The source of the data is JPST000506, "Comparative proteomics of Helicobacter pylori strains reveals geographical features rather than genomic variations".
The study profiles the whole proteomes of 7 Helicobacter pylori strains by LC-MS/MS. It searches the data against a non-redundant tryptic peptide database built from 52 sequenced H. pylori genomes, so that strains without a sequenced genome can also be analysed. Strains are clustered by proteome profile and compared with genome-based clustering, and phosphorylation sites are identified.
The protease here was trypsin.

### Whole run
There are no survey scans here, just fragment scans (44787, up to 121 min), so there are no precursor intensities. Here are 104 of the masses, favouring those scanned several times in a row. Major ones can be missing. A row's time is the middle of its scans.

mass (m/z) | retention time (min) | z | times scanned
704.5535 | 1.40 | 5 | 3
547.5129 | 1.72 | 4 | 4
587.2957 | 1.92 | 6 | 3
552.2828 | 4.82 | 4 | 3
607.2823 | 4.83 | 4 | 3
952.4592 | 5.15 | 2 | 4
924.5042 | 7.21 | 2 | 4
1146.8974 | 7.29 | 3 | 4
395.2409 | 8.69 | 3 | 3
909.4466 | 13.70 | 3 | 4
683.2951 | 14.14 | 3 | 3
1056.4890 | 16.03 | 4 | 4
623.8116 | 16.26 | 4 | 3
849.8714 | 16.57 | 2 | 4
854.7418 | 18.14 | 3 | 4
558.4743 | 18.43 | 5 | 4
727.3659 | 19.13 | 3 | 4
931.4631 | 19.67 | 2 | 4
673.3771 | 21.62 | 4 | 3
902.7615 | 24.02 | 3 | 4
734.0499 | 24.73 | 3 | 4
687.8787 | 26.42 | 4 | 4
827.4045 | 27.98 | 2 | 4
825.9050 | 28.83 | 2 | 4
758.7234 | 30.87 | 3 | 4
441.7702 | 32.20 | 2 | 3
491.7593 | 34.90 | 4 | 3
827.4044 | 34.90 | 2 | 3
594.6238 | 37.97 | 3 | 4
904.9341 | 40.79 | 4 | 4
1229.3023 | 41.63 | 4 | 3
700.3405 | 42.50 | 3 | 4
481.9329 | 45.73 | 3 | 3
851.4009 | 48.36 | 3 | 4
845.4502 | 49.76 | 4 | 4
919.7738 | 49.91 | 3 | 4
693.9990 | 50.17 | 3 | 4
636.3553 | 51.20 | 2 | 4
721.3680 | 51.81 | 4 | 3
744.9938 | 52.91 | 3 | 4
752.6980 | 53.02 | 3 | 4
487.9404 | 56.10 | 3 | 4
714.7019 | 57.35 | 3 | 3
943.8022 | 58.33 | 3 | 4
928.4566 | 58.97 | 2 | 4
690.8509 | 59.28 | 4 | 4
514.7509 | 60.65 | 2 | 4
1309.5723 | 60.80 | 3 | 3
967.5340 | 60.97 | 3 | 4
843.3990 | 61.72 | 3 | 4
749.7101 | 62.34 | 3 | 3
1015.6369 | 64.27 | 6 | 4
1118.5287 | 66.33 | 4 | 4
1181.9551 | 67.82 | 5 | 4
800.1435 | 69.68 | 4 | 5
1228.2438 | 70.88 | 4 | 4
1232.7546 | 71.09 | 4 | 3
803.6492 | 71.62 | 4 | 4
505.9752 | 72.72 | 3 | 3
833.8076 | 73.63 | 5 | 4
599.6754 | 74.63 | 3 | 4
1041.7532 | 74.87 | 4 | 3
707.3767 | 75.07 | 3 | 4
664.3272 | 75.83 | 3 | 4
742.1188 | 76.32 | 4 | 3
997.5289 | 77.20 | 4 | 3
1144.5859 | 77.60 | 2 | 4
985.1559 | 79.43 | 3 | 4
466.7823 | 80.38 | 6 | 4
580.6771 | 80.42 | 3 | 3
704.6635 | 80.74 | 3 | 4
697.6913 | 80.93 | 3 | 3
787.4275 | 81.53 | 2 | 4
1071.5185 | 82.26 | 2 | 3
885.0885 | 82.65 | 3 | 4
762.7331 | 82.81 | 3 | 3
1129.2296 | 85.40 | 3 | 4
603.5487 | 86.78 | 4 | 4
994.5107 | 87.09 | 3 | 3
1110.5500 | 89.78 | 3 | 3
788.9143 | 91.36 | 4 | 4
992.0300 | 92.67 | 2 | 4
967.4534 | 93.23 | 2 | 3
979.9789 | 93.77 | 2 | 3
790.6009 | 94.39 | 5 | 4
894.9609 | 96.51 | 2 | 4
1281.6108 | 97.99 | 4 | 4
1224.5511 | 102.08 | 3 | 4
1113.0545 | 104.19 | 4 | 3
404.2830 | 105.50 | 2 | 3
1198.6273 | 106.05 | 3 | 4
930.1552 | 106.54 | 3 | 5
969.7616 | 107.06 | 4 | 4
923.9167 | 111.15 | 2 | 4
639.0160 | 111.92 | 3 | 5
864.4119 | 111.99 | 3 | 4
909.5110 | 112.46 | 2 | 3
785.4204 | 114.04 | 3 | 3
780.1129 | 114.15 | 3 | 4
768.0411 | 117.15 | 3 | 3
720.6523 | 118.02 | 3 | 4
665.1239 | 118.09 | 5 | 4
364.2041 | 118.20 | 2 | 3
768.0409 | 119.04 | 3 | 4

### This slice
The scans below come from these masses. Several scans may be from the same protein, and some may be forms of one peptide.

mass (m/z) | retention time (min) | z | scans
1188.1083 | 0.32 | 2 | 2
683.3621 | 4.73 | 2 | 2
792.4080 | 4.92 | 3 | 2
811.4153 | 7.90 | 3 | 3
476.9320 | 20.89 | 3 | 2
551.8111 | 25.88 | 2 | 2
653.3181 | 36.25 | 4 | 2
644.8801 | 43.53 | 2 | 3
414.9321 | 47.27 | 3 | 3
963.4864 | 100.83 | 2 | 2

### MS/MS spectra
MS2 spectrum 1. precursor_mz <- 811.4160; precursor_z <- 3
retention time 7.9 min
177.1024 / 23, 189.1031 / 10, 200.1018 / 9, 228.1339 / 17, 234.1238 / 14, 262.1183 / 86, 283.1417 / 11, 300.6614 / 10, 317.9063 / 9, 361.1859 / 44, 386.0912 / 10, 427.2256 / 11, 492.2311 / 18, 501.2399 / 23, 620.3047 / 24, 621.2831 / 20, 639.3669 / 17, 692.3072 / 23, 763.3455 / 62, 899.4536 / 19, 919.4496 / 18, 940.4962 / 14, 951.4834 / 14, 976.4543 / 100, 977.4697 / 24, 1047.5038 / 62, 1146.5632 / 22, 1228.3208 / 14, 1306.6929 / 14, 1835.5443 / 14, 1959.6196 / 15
Putative peptide: (+57.02)-FGVSATPTVVAGAAVAGGVAAESEEK 40%
From: a variant or close relative of Large ribosomal subunit protein bL12 (rplL, P55834), if the peptide is right
Interpreted peaks: [(177.1024, "a1"), (200.1018, "int(AGA)"), (228.1339, "int(VAG)"), (234.1238, "a2"), (262.1183, "b2"), (361.1859, "b3"), (492.2311, "y4"), (501.2399, "b5-H2O"), (620.3047, "b6"), (621.2831, "y5"), (692.3072, "y6"), (763.3455, "y7"), (899.4536, "b9-H2O"), (919.4496, "y9"), (976.4543, "y10"), (977.4697, "y10 iso1"), (1047.5038, "y11"), (1146.5632, "y12")]

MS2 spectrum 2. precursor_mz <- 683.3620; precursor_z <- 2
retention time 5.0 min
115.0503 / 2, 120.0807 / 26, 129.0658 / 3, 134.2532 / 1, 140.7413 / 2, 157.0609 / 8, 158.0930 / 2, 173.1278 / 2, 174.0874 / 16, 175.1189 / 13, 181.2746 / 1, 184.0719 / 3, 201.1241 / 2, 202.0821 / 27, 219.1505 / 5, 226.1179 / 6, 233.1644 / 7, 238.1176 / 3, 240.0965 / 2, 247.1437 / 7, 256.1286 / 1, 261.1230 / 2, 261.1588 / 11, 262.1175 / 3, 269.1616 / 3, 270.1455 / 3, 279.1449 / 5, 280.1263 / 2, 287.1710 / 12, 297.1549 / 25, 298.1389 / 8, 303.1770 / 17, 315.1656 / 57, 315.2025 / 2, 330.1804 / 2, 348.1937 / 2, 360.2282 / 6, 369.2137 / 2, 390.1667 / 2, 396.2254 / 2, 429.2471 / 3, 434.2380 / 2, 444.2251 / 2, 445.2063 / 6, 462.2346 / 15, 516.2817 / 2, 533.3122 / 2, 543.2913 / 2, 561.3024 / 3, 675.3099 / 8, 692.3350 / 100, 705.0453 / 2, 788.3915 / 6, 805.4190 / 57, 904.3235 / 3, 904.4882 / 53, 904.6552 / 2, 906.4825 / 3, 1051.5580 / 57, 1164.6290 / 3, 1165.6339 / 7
Putative peptide: NSLFVLPYEQR 99%
From: phospholipase D (F7218_01090, A0A7K1NYJ6)
Interpreted peaks: [(120.0807, "imm. F"), (158.0930, "y1-NH3"), (173.1278, "int(SL-CO)"), (174.0874, "a2"), (175.1189, "y1"), (184.0719, "b2-H2O"), (201.1241, "int(SL)"), (202.0821, "b2"), (219.1505, "int(FV-CO)"), (233.1644, "int(LF-CO)"), (247.1437, "int(FV)"), (261.1230, "int(PY)"), (261.1588, "int(LF)"), (287.1710, "a3"), (297.1549, "b3-H2O"), (298.1389, "b3-NH3"), (303.1770, "y2"), (315.1656, "b3"), (330.1804, "int(SLF-H2O)"), (348.1937, "int(SLF)"), (360.2282, "int(LFV)"), (390.1667, "int(PYE)"), (434.2380, "a4"), (444.2251, "b4-H2O"), (445.2063, "b4-NH3"), (462.2346, "b4"), (533.3122, "a5"), (543.2913, "b5-H2O"), (561.3024, "b5"), (675.3099, "y5-NH3"), (692.3350, "y5"), (788.3915, "y6-NH3"), (805.4190, "y6"), (904.4882, "y7"), (1051.5580, "y8"), (1164.6290, "y9")]

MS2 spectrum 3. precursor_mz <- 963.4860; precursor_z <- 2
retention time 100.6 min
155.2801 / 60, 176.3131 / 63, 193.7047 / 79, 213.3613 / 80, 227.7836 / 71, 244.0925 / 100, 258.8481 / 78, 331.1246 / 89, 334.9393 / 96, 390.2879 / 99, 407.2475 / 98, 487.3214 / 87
Putative peptide: DQSYFLYALEHEVIAK 60%
From: tRNA-specific 2-thiouridylase MnmA (mnmA, Q9ZJQ0), if the peptide is right
Interpreted peaks: [(244.0925, "b2"), (331.1246, "b3")]

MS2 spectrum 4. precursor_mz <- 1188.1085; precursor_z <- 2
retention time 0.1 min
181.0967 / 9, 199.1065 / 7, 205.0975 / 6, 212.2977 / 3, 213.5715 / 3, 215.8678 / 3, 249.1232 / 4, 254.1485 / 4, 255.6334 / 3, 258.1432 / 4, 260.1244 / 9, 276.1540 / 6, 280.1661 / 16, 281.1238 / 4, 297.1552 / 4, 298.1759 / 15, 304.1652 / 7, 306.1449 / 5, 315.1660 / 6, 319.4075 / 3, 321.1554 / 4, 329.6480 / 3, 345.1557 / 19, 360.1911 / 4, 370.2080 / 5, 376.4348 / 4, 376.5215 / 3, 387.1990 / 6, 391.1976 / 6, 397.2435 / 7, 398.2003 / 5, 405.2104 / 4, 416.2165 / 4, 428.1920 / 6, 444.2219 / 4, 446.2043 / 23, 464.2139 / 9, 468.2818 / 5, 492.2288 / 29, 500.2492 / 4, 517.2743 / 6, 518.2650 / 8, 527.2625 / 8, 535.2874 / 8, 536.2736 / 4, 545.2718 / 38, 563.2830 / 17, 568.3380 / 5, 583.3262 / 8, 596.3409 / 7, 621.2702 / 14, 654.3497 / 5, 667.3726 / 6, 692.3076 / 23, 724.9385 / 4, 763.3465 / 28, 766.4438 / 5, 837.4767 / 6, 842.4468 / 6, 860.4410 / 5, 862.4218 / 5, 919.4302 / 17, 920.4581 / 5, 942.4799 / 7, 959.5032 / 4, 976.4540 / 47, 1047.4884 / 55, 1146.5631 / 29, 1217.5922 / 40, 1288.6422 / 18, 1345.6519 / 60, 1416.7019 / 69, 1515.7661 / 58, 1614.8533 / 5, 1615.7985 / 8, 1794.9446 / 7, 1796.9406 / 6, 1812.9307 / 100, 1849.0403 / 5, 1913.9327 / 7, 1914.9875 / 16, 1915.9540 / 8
Putative peptide: FGVSATPTVVAGAAVAGGVAAESEEK 95%
From: a variant or close relative of Large ribosomal subunit protein bL12 (rplL, P55834)
Interpreted peaks: [(181.0967, "int(TP-H2O)"), (199.1065, "int(TP)"), (205.0975, "b2"), (258.1432, "y2-H2O"), (260.1244, "int(SAT)"), (276.1540, "y2"), (280.1661, "int(PTV-H2O)"), (298.1759, "int(PTV)"), (304.1652, "b3"), (315.1660, "int(GVSA)"), (391.1976, "b4"), (397.2435, "int(PTVV)"), (444.2219, "b5-H2O"), (468.2818, "int(PTVVA)"), (492.2288, "y4"), (535.2874, "a6"), (545.2718, "b6-H2O"), (563.2830, "b6"), (621.2702, "y5"), (692.3076, "y6"), (763.3465, "y7"), (842.4468, "b9-H2O"), (860.4410, "b9"), (862.4218, "y8"), (919.4302, "y9"), (959.5032, "b10"), (976.4540, "y10"), (1047.4884, "y11"), (1146.5631, "y12"), (1217.5922, "y13"), (1288.6422, "y14"), (1345.6519, "y15"), (1416.7019, "y16"), (1515.7661, "y17"), (1614.8533, "y18"), (1794.9446, "y20-H2O"), (1812.9307, "y20")]

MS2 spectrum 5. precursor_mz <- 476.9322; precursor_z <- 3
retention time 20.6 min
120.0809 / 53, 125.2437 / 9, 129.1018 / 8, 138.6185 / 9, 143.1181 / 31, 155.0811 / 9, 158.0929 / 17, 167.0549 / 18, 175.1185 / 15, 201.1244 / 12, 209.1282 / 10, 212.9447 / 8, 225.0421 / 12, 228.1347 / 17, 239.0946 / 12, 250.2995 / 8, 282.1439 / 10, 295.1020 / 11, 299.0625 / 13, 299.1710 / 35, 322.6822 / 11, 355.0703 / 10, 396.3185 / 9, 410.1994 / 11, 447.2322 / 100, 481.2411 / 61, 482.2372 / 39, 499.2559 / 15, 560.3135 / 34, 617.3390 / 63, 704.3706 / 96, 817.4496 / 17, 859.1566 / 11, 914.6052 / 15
Putative peptide: EALNALISGISNAR 99%
From: a variant or close relative of phospholipase D (F7218_01090, A0A7K1NYJ6)
Interpreted peaks: [(158.0929, "y1-NH3"), (175.1185, "y1"), (201.1244, "int(IS)"), (228.1347, "int(LN)"), (299.1710, "int(ALN)"), (410.1994, "b4-H2O"), (447.2322, "y4"), (481.2411, "b5-H2O"), (482.2372, "b5-NH3"), (499.2559, "b5"), (560.3135, "y5"), (617.3390, "y6"), (704.3706, "y7"), (817.4496, "y8")]

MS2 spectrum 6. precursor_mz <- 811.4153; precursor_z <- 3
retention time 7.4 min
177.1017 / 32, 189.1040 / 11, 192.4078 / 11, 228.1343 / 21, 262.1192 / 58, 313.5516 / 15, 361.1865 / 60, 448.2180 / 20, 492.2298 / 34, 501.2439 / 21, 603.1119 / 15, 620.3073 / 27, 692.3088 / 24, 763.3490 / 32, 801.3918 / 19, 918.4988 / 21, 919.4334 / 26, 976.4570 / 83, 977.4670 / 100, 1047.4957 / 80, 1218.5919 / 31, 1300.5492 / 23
Putative peptide: (+57.02)-FGVSATPTVVAGAAVAGGVAAESEEK 40%
From: a variant or close relative of Large ribosomal subunit protein bL12 (rplL, P55834), if the peptide is right
Interpreted peaks: [(177.1017, "a1"), (228.1343, "int(VAG)"), (262.1192, "b2"), (361.1865, "b3"), (448.2180, "b4"), (492.2298, "y4"), (501.2439, "b5-H2O"), (620.3073, "b6"), (692.3088, "y6"), (763.3490, "y7"), (919.4334, "y9"), (976.4570, "y10"), (977.4670, "y10 iso1"), (1047.4957, "y11")]

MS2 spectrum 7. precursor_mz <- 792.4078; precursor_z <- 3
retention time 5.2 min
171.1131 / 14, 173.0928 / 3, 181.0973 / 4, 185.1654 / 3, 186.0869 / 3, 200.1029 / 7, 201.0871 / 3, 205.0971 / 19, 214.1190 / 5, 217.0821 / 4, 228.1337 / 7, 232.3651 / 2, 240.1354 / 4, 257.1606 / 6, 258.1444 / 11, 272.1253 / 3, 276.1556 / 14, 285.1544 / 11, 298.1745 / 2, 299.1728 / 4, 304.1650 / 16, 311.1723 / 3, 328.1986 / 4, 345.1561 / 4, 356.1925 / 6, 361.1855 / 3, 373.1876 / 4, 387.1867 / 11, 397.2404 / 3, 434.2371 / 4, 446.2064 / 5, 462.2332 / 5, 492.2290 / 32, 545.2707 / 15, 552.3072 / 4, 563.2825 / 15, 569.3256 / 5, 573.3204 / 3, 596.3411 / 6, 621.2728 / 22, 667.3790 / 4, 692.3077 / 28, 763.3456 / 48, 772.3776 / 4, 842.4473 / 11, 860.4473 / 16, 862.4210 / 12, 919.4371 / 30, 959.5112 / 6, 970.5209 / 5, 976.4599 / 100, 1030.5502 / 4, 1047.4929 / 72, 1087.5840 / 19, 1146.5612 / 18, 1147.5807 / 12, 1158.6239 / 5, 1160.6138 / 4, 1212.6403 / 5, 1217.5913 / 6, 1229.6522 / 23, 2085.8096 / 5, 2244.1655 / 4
The same neutral mass as scan 4, at another charge, but 5 min later. Recurring here: that scan's y6, y7, y8, y9, y10, y11, y12 and y13.
Putative peptide: FGVSATPTVVAGAAVAGGVAAESEEK 98%
From: a variant or close relative of Large ribosomal subunit protein bL12 (rplL, P55834)
Interpreted peaks: [(171.1131, "int(VA)"), (173.0928, "int(AT)"), (186.0869, "int(AGG)"), (200.1029, "int(AGA)"), (201.0871, "int(AE)"), (205.0971, "b2"), (214.1190, "int(GGV)"), (217.0821, "int(ES)"), (228.1337, "int(VAG)"), (258.1444, "y2-H2O"), (272.1253, "int(AAE)"), (276.1556, "y2"), (285.1544, "int(VAGG)"), (298.1745, "int(PTV)"), (299.1728, "int(VAGA)"), (304.1650, "b3"), (373.1876, "b4-H2O"), (387.1867, "y3-H2O"), (397.2404, "int(PTVV)"), (434.2371, "a5"), (462.2332, "b5"), (492.2290, "y4"), (545.2707, "b6-H2O"), (563.2825, "b6"), (621.2728, "y5"), (692.3077, "y6"), (763.3456, "y7"), (842.4473, "b9-H2O"), (860.4473, "b9"), (862.4210, "y8"), (919.4371, "y9"), (959.5112, "b10"), (976.4599, "y10"), (1030.5502, "b11"), (1047.4929, "y11"), (1087.5840, "b12"), (1146.5612, "y12"), (1147.5807, "y12 iso1"), (1158.6239, "b13"), (1217.5913, "y13"), (1229.6522, "b14")]

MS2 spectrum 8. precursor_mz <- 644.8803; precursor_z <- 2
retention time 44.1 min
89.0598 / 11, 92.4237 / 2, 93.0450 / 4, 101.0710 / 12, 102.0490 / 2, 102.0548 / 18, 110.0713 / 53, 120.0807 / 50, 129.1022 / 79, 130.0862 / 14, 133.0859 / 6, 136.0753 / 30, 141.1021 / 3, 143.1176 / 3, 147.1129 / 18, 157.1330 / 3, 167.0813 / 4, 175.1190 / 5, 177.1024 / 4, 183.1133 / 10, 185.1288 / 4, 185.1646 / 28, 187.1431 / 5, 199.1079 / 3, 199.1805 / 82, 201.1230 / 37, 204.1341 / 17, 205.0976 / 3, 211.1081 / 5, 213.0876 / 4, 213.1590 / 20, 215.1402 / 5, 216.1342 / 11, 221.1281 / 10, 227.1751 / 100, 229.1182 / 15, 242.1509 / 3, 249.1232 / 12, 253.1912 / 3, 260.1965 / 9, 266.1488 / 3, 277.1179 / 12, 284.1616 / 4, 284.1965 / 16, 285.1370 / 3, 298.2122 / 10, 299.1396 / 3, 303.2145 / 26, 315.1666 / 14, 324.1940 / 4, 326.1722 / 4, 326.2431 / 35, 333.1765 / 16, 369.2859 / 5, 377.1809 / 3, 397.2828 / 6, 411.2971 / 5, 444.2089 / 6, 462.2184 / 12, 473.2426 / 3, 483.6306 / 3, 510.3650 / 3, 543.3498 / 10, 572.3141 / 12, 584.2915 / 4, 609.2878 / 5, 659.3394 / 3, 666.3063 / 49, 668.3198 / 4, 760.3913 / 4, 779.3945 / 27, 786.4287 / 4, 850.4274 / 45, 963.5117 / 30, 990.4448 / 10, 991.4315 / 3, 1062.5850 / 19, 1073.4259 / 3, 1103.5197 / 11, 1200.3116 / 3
Putative peptide: LLVLAIGFEEGK 99%
From: carbonic anhydrase (C2842_06130, A0AAC8N261)
Interpreted peaks: [(102.0548, "imm. E"), (120.0807, "imm. F"), (129.1022, "y1-H2O"), (130.0862, "y1-NH3"), (147.1129, "y1"), (157.1330, "int(LA-CO)"), (177.1024, "int(GF-CO)"), (185.1288, "int(LA)"), (185.1646, "int(LV-CO)"), (199.1805, "a2"), (204.1341, "y2"), (205.0976, "int(GF)"), (213.1590, "int(LV)"), (227.1751, "b2"), (242.1509, "int(AIG)"), (249.1232, "int(FE-CO)"), (277.1179, "int(FE)"), (284.1965, "int(VLA)"), (298.2122, "int(LAI)"), (315.1666, "y3-H2O"), (326.2431, "b3"), (333.1765, "y3"), (397.2828, "int(LVLA)"), (444.2089, "y4-H2O"), (462.2184, "y4"), (510.3650, "b5"), (609.2878, "y5"), (666.3063, "y6"), (779.3945, "y7"), (850.4274, "y8"), (963.5117, "y9"), (1062.5850, "y10")]

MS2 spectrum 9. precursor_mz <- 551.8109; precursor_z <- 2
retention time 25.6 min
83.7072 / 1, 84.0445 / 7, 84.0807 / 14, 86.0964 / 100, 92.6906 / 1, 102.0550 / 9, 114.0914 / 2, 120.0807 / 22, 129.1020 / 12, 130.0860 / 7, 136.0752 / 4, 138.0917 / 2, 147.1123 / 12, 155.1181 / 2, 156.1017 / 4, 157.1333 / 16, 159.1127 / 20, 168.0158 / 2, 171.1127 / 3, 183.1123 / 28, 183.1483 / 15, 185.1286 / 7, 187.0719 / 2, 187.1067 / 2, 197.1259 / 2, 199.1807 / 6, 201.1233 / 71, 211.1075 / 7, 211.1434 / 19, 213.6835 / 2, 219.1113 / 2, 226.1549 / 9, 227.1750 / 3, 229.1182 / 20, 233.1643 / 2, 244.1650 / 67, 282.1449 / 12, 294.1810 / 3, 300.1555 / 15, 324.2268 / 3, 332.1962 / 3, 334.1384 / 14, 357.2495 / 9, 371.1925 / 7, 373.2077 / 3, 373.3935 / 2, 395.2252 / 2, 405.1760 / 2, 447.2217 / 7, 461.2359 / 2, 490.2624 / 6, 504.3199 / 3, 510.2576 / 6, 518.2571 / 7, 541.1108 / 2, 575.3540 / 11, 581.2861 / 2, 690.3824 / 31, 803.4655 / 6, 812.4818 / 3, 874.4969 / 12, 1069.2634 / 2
Putative peptide: EVALDAFLPK 99%
From: carbonic anhydrase (C2842_06130, A0AAC8N261)
Interpreted peaks: [(84.0445, "imm. E-H2O"), (84.0807, "imm. K-NH3"), (86.0964, "imm. L/I"), (102.0550, "a1"), (120.0807, "imm. F"), (129.1020, "y1-H2O"), (130.0860, "y1-NH3"), (147.1123, "y1"), (157.1333, "int(AL-CO)"), (171.1127, "int(VA)"), (183.1483, "int(LP-CO)"), (185.1286, "int(AL)"), (187.0719, "int(DA)"), (201.1233, "a2"), (211.1075, "b2-H2O"), (211.1434, "int(LP)"), (219.1113, "int(AF)"), (226.1549, "y2-H2O"), (229.1182, "b2"), (244.1650, "y2"), (282.1449, "b3-H2O"), (300.1555, "b3"), (332.1962, "int(AFL)"), (334.1384, "int(DAF)"), (357.2495, "y3"), (371.1925, "int(ALDA)"), (395.2252, "b4-H2O"), (447.2217, "int(LDAF)"), (504.3199, "y4"), (510.2576, "b5-H2O"), (575.3540, "y5"), (690.3824, "y6"), (803.4655, "y7"), (874.4969, "y8")]

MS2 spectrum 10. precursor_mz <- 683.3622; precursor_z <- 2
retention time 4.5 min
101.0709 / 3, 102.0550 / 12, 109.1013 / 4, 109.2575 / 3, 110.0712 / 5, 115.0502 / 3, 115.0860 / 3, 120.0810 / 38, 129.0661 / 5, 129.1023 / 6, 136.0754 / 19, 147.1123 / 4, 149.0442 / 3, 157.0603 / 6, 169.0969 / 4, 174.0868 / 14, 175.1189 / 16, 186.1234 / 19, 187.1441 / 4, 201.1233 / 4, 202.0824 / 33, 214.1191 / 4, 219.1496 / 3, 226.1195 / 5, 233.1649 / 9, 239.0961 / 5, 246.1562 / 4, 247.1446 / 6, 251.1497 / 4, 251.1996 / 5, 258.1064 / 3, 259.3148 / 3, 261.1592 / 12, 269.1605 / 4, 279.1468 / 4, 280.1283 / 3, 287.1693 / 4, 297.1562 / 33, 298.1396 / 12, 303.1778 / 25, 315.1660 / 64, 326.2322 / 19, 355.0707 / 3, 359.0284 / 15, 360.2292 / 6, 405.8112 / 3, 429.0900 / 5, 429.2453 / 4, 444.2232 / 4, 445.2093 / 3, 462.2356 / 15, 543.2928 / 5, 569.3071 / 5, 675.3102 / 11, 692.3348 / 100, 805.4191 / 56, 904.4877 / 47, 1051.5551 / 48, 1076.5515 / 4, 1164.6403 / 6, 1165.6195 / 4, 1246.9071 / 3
Same precursor as scan 2. Shared peaks include scan 2's b4, y1, y2, y5, y6, y7, y8 and y9.
Putative peptide: NSLFVLPYEQR 99%
From: phospholipase D (F7218_01090, A0A7K1NYJ6)
Interpreted peaks: [(101.0709, "imm. Q"), (102.0550, "imm. E"), (120.0810, "imm. F"), (136.0754, "imm. Y"), (174.0868, "a2"), (175.1189, "y1"), (201.1233, "int(SL)"), (202.0824, "b2"), (219.1496, "int(FV-CO)"), (233.1649, "int(LF-CO)"), (247.1446, "int(FV)"), (258.1064, "int(EQ)"), (261.1592, "int(LF)"), (287.1693, "a3"), (297.1562, "b3-H2O"), (298.1396, "b3-NH3"), (303.1778, "y2"), (315.1660, "b3"), (360.2292, "int(LFV)"), (444.2232, "b4-H2O"), (445.2093, "b4-NH3"), (462.2356, "b4"), (543.2928, "b5-H2O"), (675.3102, "y5-NH3"), (692.3348, "y5"), (805.4191, "y6"), (904.4877, "y7"), (1051.5551, "y8"), (1164.6403, "y9")]

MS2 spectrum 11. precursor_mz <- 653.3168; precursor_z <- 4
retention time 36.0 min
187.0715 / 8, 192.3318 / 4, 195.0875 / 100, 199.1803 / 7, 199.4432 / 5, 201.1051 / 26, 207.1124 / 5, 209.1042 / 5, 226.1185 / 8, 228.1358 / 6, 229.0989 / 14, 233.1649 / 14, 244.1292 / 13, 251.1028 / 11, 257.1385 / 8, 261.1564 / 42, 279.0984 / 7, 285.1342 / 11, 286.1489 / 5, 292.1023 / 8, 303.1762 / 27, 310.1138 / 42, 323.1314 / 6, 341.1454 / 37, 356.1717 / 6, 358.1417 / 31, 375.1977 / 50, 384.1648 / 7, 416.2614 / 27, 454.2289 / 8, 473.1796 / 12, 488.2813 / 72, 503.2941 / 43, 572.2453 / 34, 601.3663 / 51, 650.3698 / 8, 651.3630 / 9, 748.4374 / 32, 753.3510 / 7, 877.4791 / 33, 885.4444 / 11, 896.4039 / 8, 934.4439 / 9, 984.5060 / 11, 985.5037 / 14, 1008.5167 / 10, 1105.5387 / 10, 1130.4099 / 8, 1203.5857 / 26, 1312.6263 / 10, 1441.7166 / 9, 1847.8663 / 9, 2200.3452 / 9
Putative peptide: GHDYVLDNVHFHAPMEFLINNK 99%
From: carbonic anhydrase (C2842_06130, A0AAC8N261)
Interpreted peaks: [(195.0875, "b2"), (201.1051, "int(PM-CO)"), (209.1042, "int(HA)"), (228.1358, "int(IN)"), (229.0989, "int(PM)"), (244.1292, "y2-NH3"), (251.1028, "int(DY-CO)"), (257.1385, "int(HF-CO)"), (261.1564, "y2"), (279.0984, "int(DY)"), (285.1342, "int(HF)"), (292.1023, "b3-H2O"), (310.1138, "b3"), (356.1717, "int(FHA)"), (358.1417, "int(PME)"), (375.1977, "y3"), (473.1796, "b4"), (488.2813, "y4"), (503.2941, "int(EFLI)"), (572.2453, "b5"), (601.3663, "y5"), (748.4374, "y6"), (753.3510, "b13^2+"), (877.4791, "y7"), (1008.5167, "y8")]

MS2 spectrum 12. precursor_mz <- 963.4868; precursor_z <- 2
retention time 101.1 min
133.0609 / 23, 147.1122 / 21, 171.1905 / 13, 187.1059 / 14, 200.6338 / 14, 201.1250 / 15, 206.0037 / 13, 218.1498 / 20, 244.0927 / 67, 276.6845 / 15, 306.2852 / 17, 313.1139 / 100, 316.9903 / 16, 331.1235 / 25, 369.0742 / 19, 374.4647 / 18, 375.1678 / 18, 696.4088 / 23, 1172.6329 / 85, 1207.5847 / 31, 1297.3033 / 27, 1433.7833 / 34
Putative peptide: DQSYFLYALEHEVIAK 90%
From: tRNA-specific 2-thiouridylase MnmA (mnmA, Q9ZJQ0)
Interpreted peaks: [(147.1122, "y1"), (201.1250, "y2-NH3"), (218.1498, "y2"), (244.0927, "b2"), (313.1139, "b3-H2O"), (331.1235, "b3"), (696.4088, "y6"), (1172.6329, "y10")]

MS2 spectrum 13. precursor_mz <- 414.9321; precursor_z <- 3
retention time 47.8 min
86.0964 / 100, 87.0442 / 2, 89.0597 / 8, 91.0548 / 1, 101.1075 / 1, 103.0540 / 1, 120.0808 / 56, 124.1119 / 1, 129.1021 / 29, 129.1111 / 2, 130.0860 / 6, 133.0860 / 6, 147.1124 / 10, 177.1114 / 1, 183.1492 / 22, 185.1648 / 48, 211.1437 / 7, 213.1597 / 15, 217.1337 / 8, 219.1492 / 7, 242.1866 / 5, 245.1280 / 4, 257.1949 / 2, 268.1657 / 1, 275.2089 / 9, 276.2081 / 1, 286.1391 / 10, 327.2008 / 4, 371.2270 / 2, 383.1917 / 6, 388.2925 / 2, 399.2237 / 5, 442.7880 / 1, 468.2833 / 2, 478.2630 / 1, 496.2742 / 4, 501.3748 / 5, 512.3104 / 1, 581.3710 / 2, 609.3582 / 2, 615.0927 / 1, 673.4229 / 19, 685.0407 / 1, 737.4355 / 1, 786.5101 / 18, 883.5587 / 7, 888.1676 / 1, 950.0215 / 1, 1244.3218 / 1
Putative peptide: LVFPLGDLLKK 99%
From: tRNA-specific 2-thiouridylase MnmA (mnmA, Q9ZJQ0)
Interpreted peaks: [(86.0964, "imm. L/I"), (101.1075, "imm. K"), (120.0808, "imm. F"), (129.1021, "y1-H2O"), (130.0860, "y1-NH3"), (147.1124, "y1"), (183.1492, "int(PL-CO)"), (185.1648, "a2"), (211.1437, "int(PL)"), (213.1597, "b2"), (217.1337, "int(FP-CO)"), (242.1866, "int(LK)"), (245.1280, "int(FP)"), (257.1949, "y2-H2O"), (268.1657, "int(PLG)"), (275.2089, "y2"), (276.2081, "y2 iso1"), (286.1391, "int(LGD)"), (383.1917, "int(PLGD)"), (388.2925, "y3"), (399.2237, "int(LGDL)"), (496.2742, "int(PLGDL)"), (501.3748, "y4"), (609.3582, "int(PLGDLL)"), (673.4229, "y6"), (786.5101, "y7"), (883.5587, "y8")]

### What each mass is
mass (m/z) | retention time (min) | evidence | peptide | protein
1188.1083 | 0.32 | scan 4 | FGVSATPTVVAGAAVAGGVAAESEEK | a variant or close relative of rplL
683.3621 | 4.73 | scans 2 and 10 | NSLFVLPYEQR | phospholipase D (A0A7K1NYJ6)
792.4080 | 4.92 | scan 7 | FGVSATPTVVAGAAVAGGVAAESEEK | a variant or close relative of rplL
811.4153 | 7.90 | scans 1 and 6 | (+57.02)-FGVSATPTVVAGAAVAGGVAAESEEK (only a guess) | a variant or close relative of rplL, if the peptide is right
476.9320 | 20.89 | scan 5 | EALNALISGISNAR | a variant or close relative of phospholipase D (A0A7K1NYJ6)
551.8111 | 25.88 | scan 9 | EVALDAFLPK | carbonic anhydrase (A0AAC8N261)
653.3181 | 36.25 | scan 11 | GHDYVLDNVHFHAPMEFLINNK | carbonic anhydrase (A0AAC8N261)
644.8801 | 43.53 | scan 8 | LLVLAIGFEEGK | carbonic anhydrase (A0AAC8N261)
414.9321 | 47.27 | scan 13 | LVFPLGDLLKK | mnmA
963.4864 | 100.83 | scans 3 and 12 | DQSYFLYALEHEVIAK | mnmA

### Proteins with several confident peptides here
- Scans 2, 5 and 10: 2 peptides of phospholipase D (F7218_01090, A0A7K1NYJ6) or of its close relatives.
- Scans 8, 9 and 11: 3 peptides of carbonic anhydrase (C2842_06130, A0AAC8N261). These scans cover residues 101-122, 139-150 and 170-179 of its 247 residues.
- Scans 12 and 13: 2 peptides of tRNA-specific 2-thiouridylase MnmA (mnmA, Q9ZJQ0). These scans cover residues 139-165 of its 342 residues. Scan 3 may belong here too.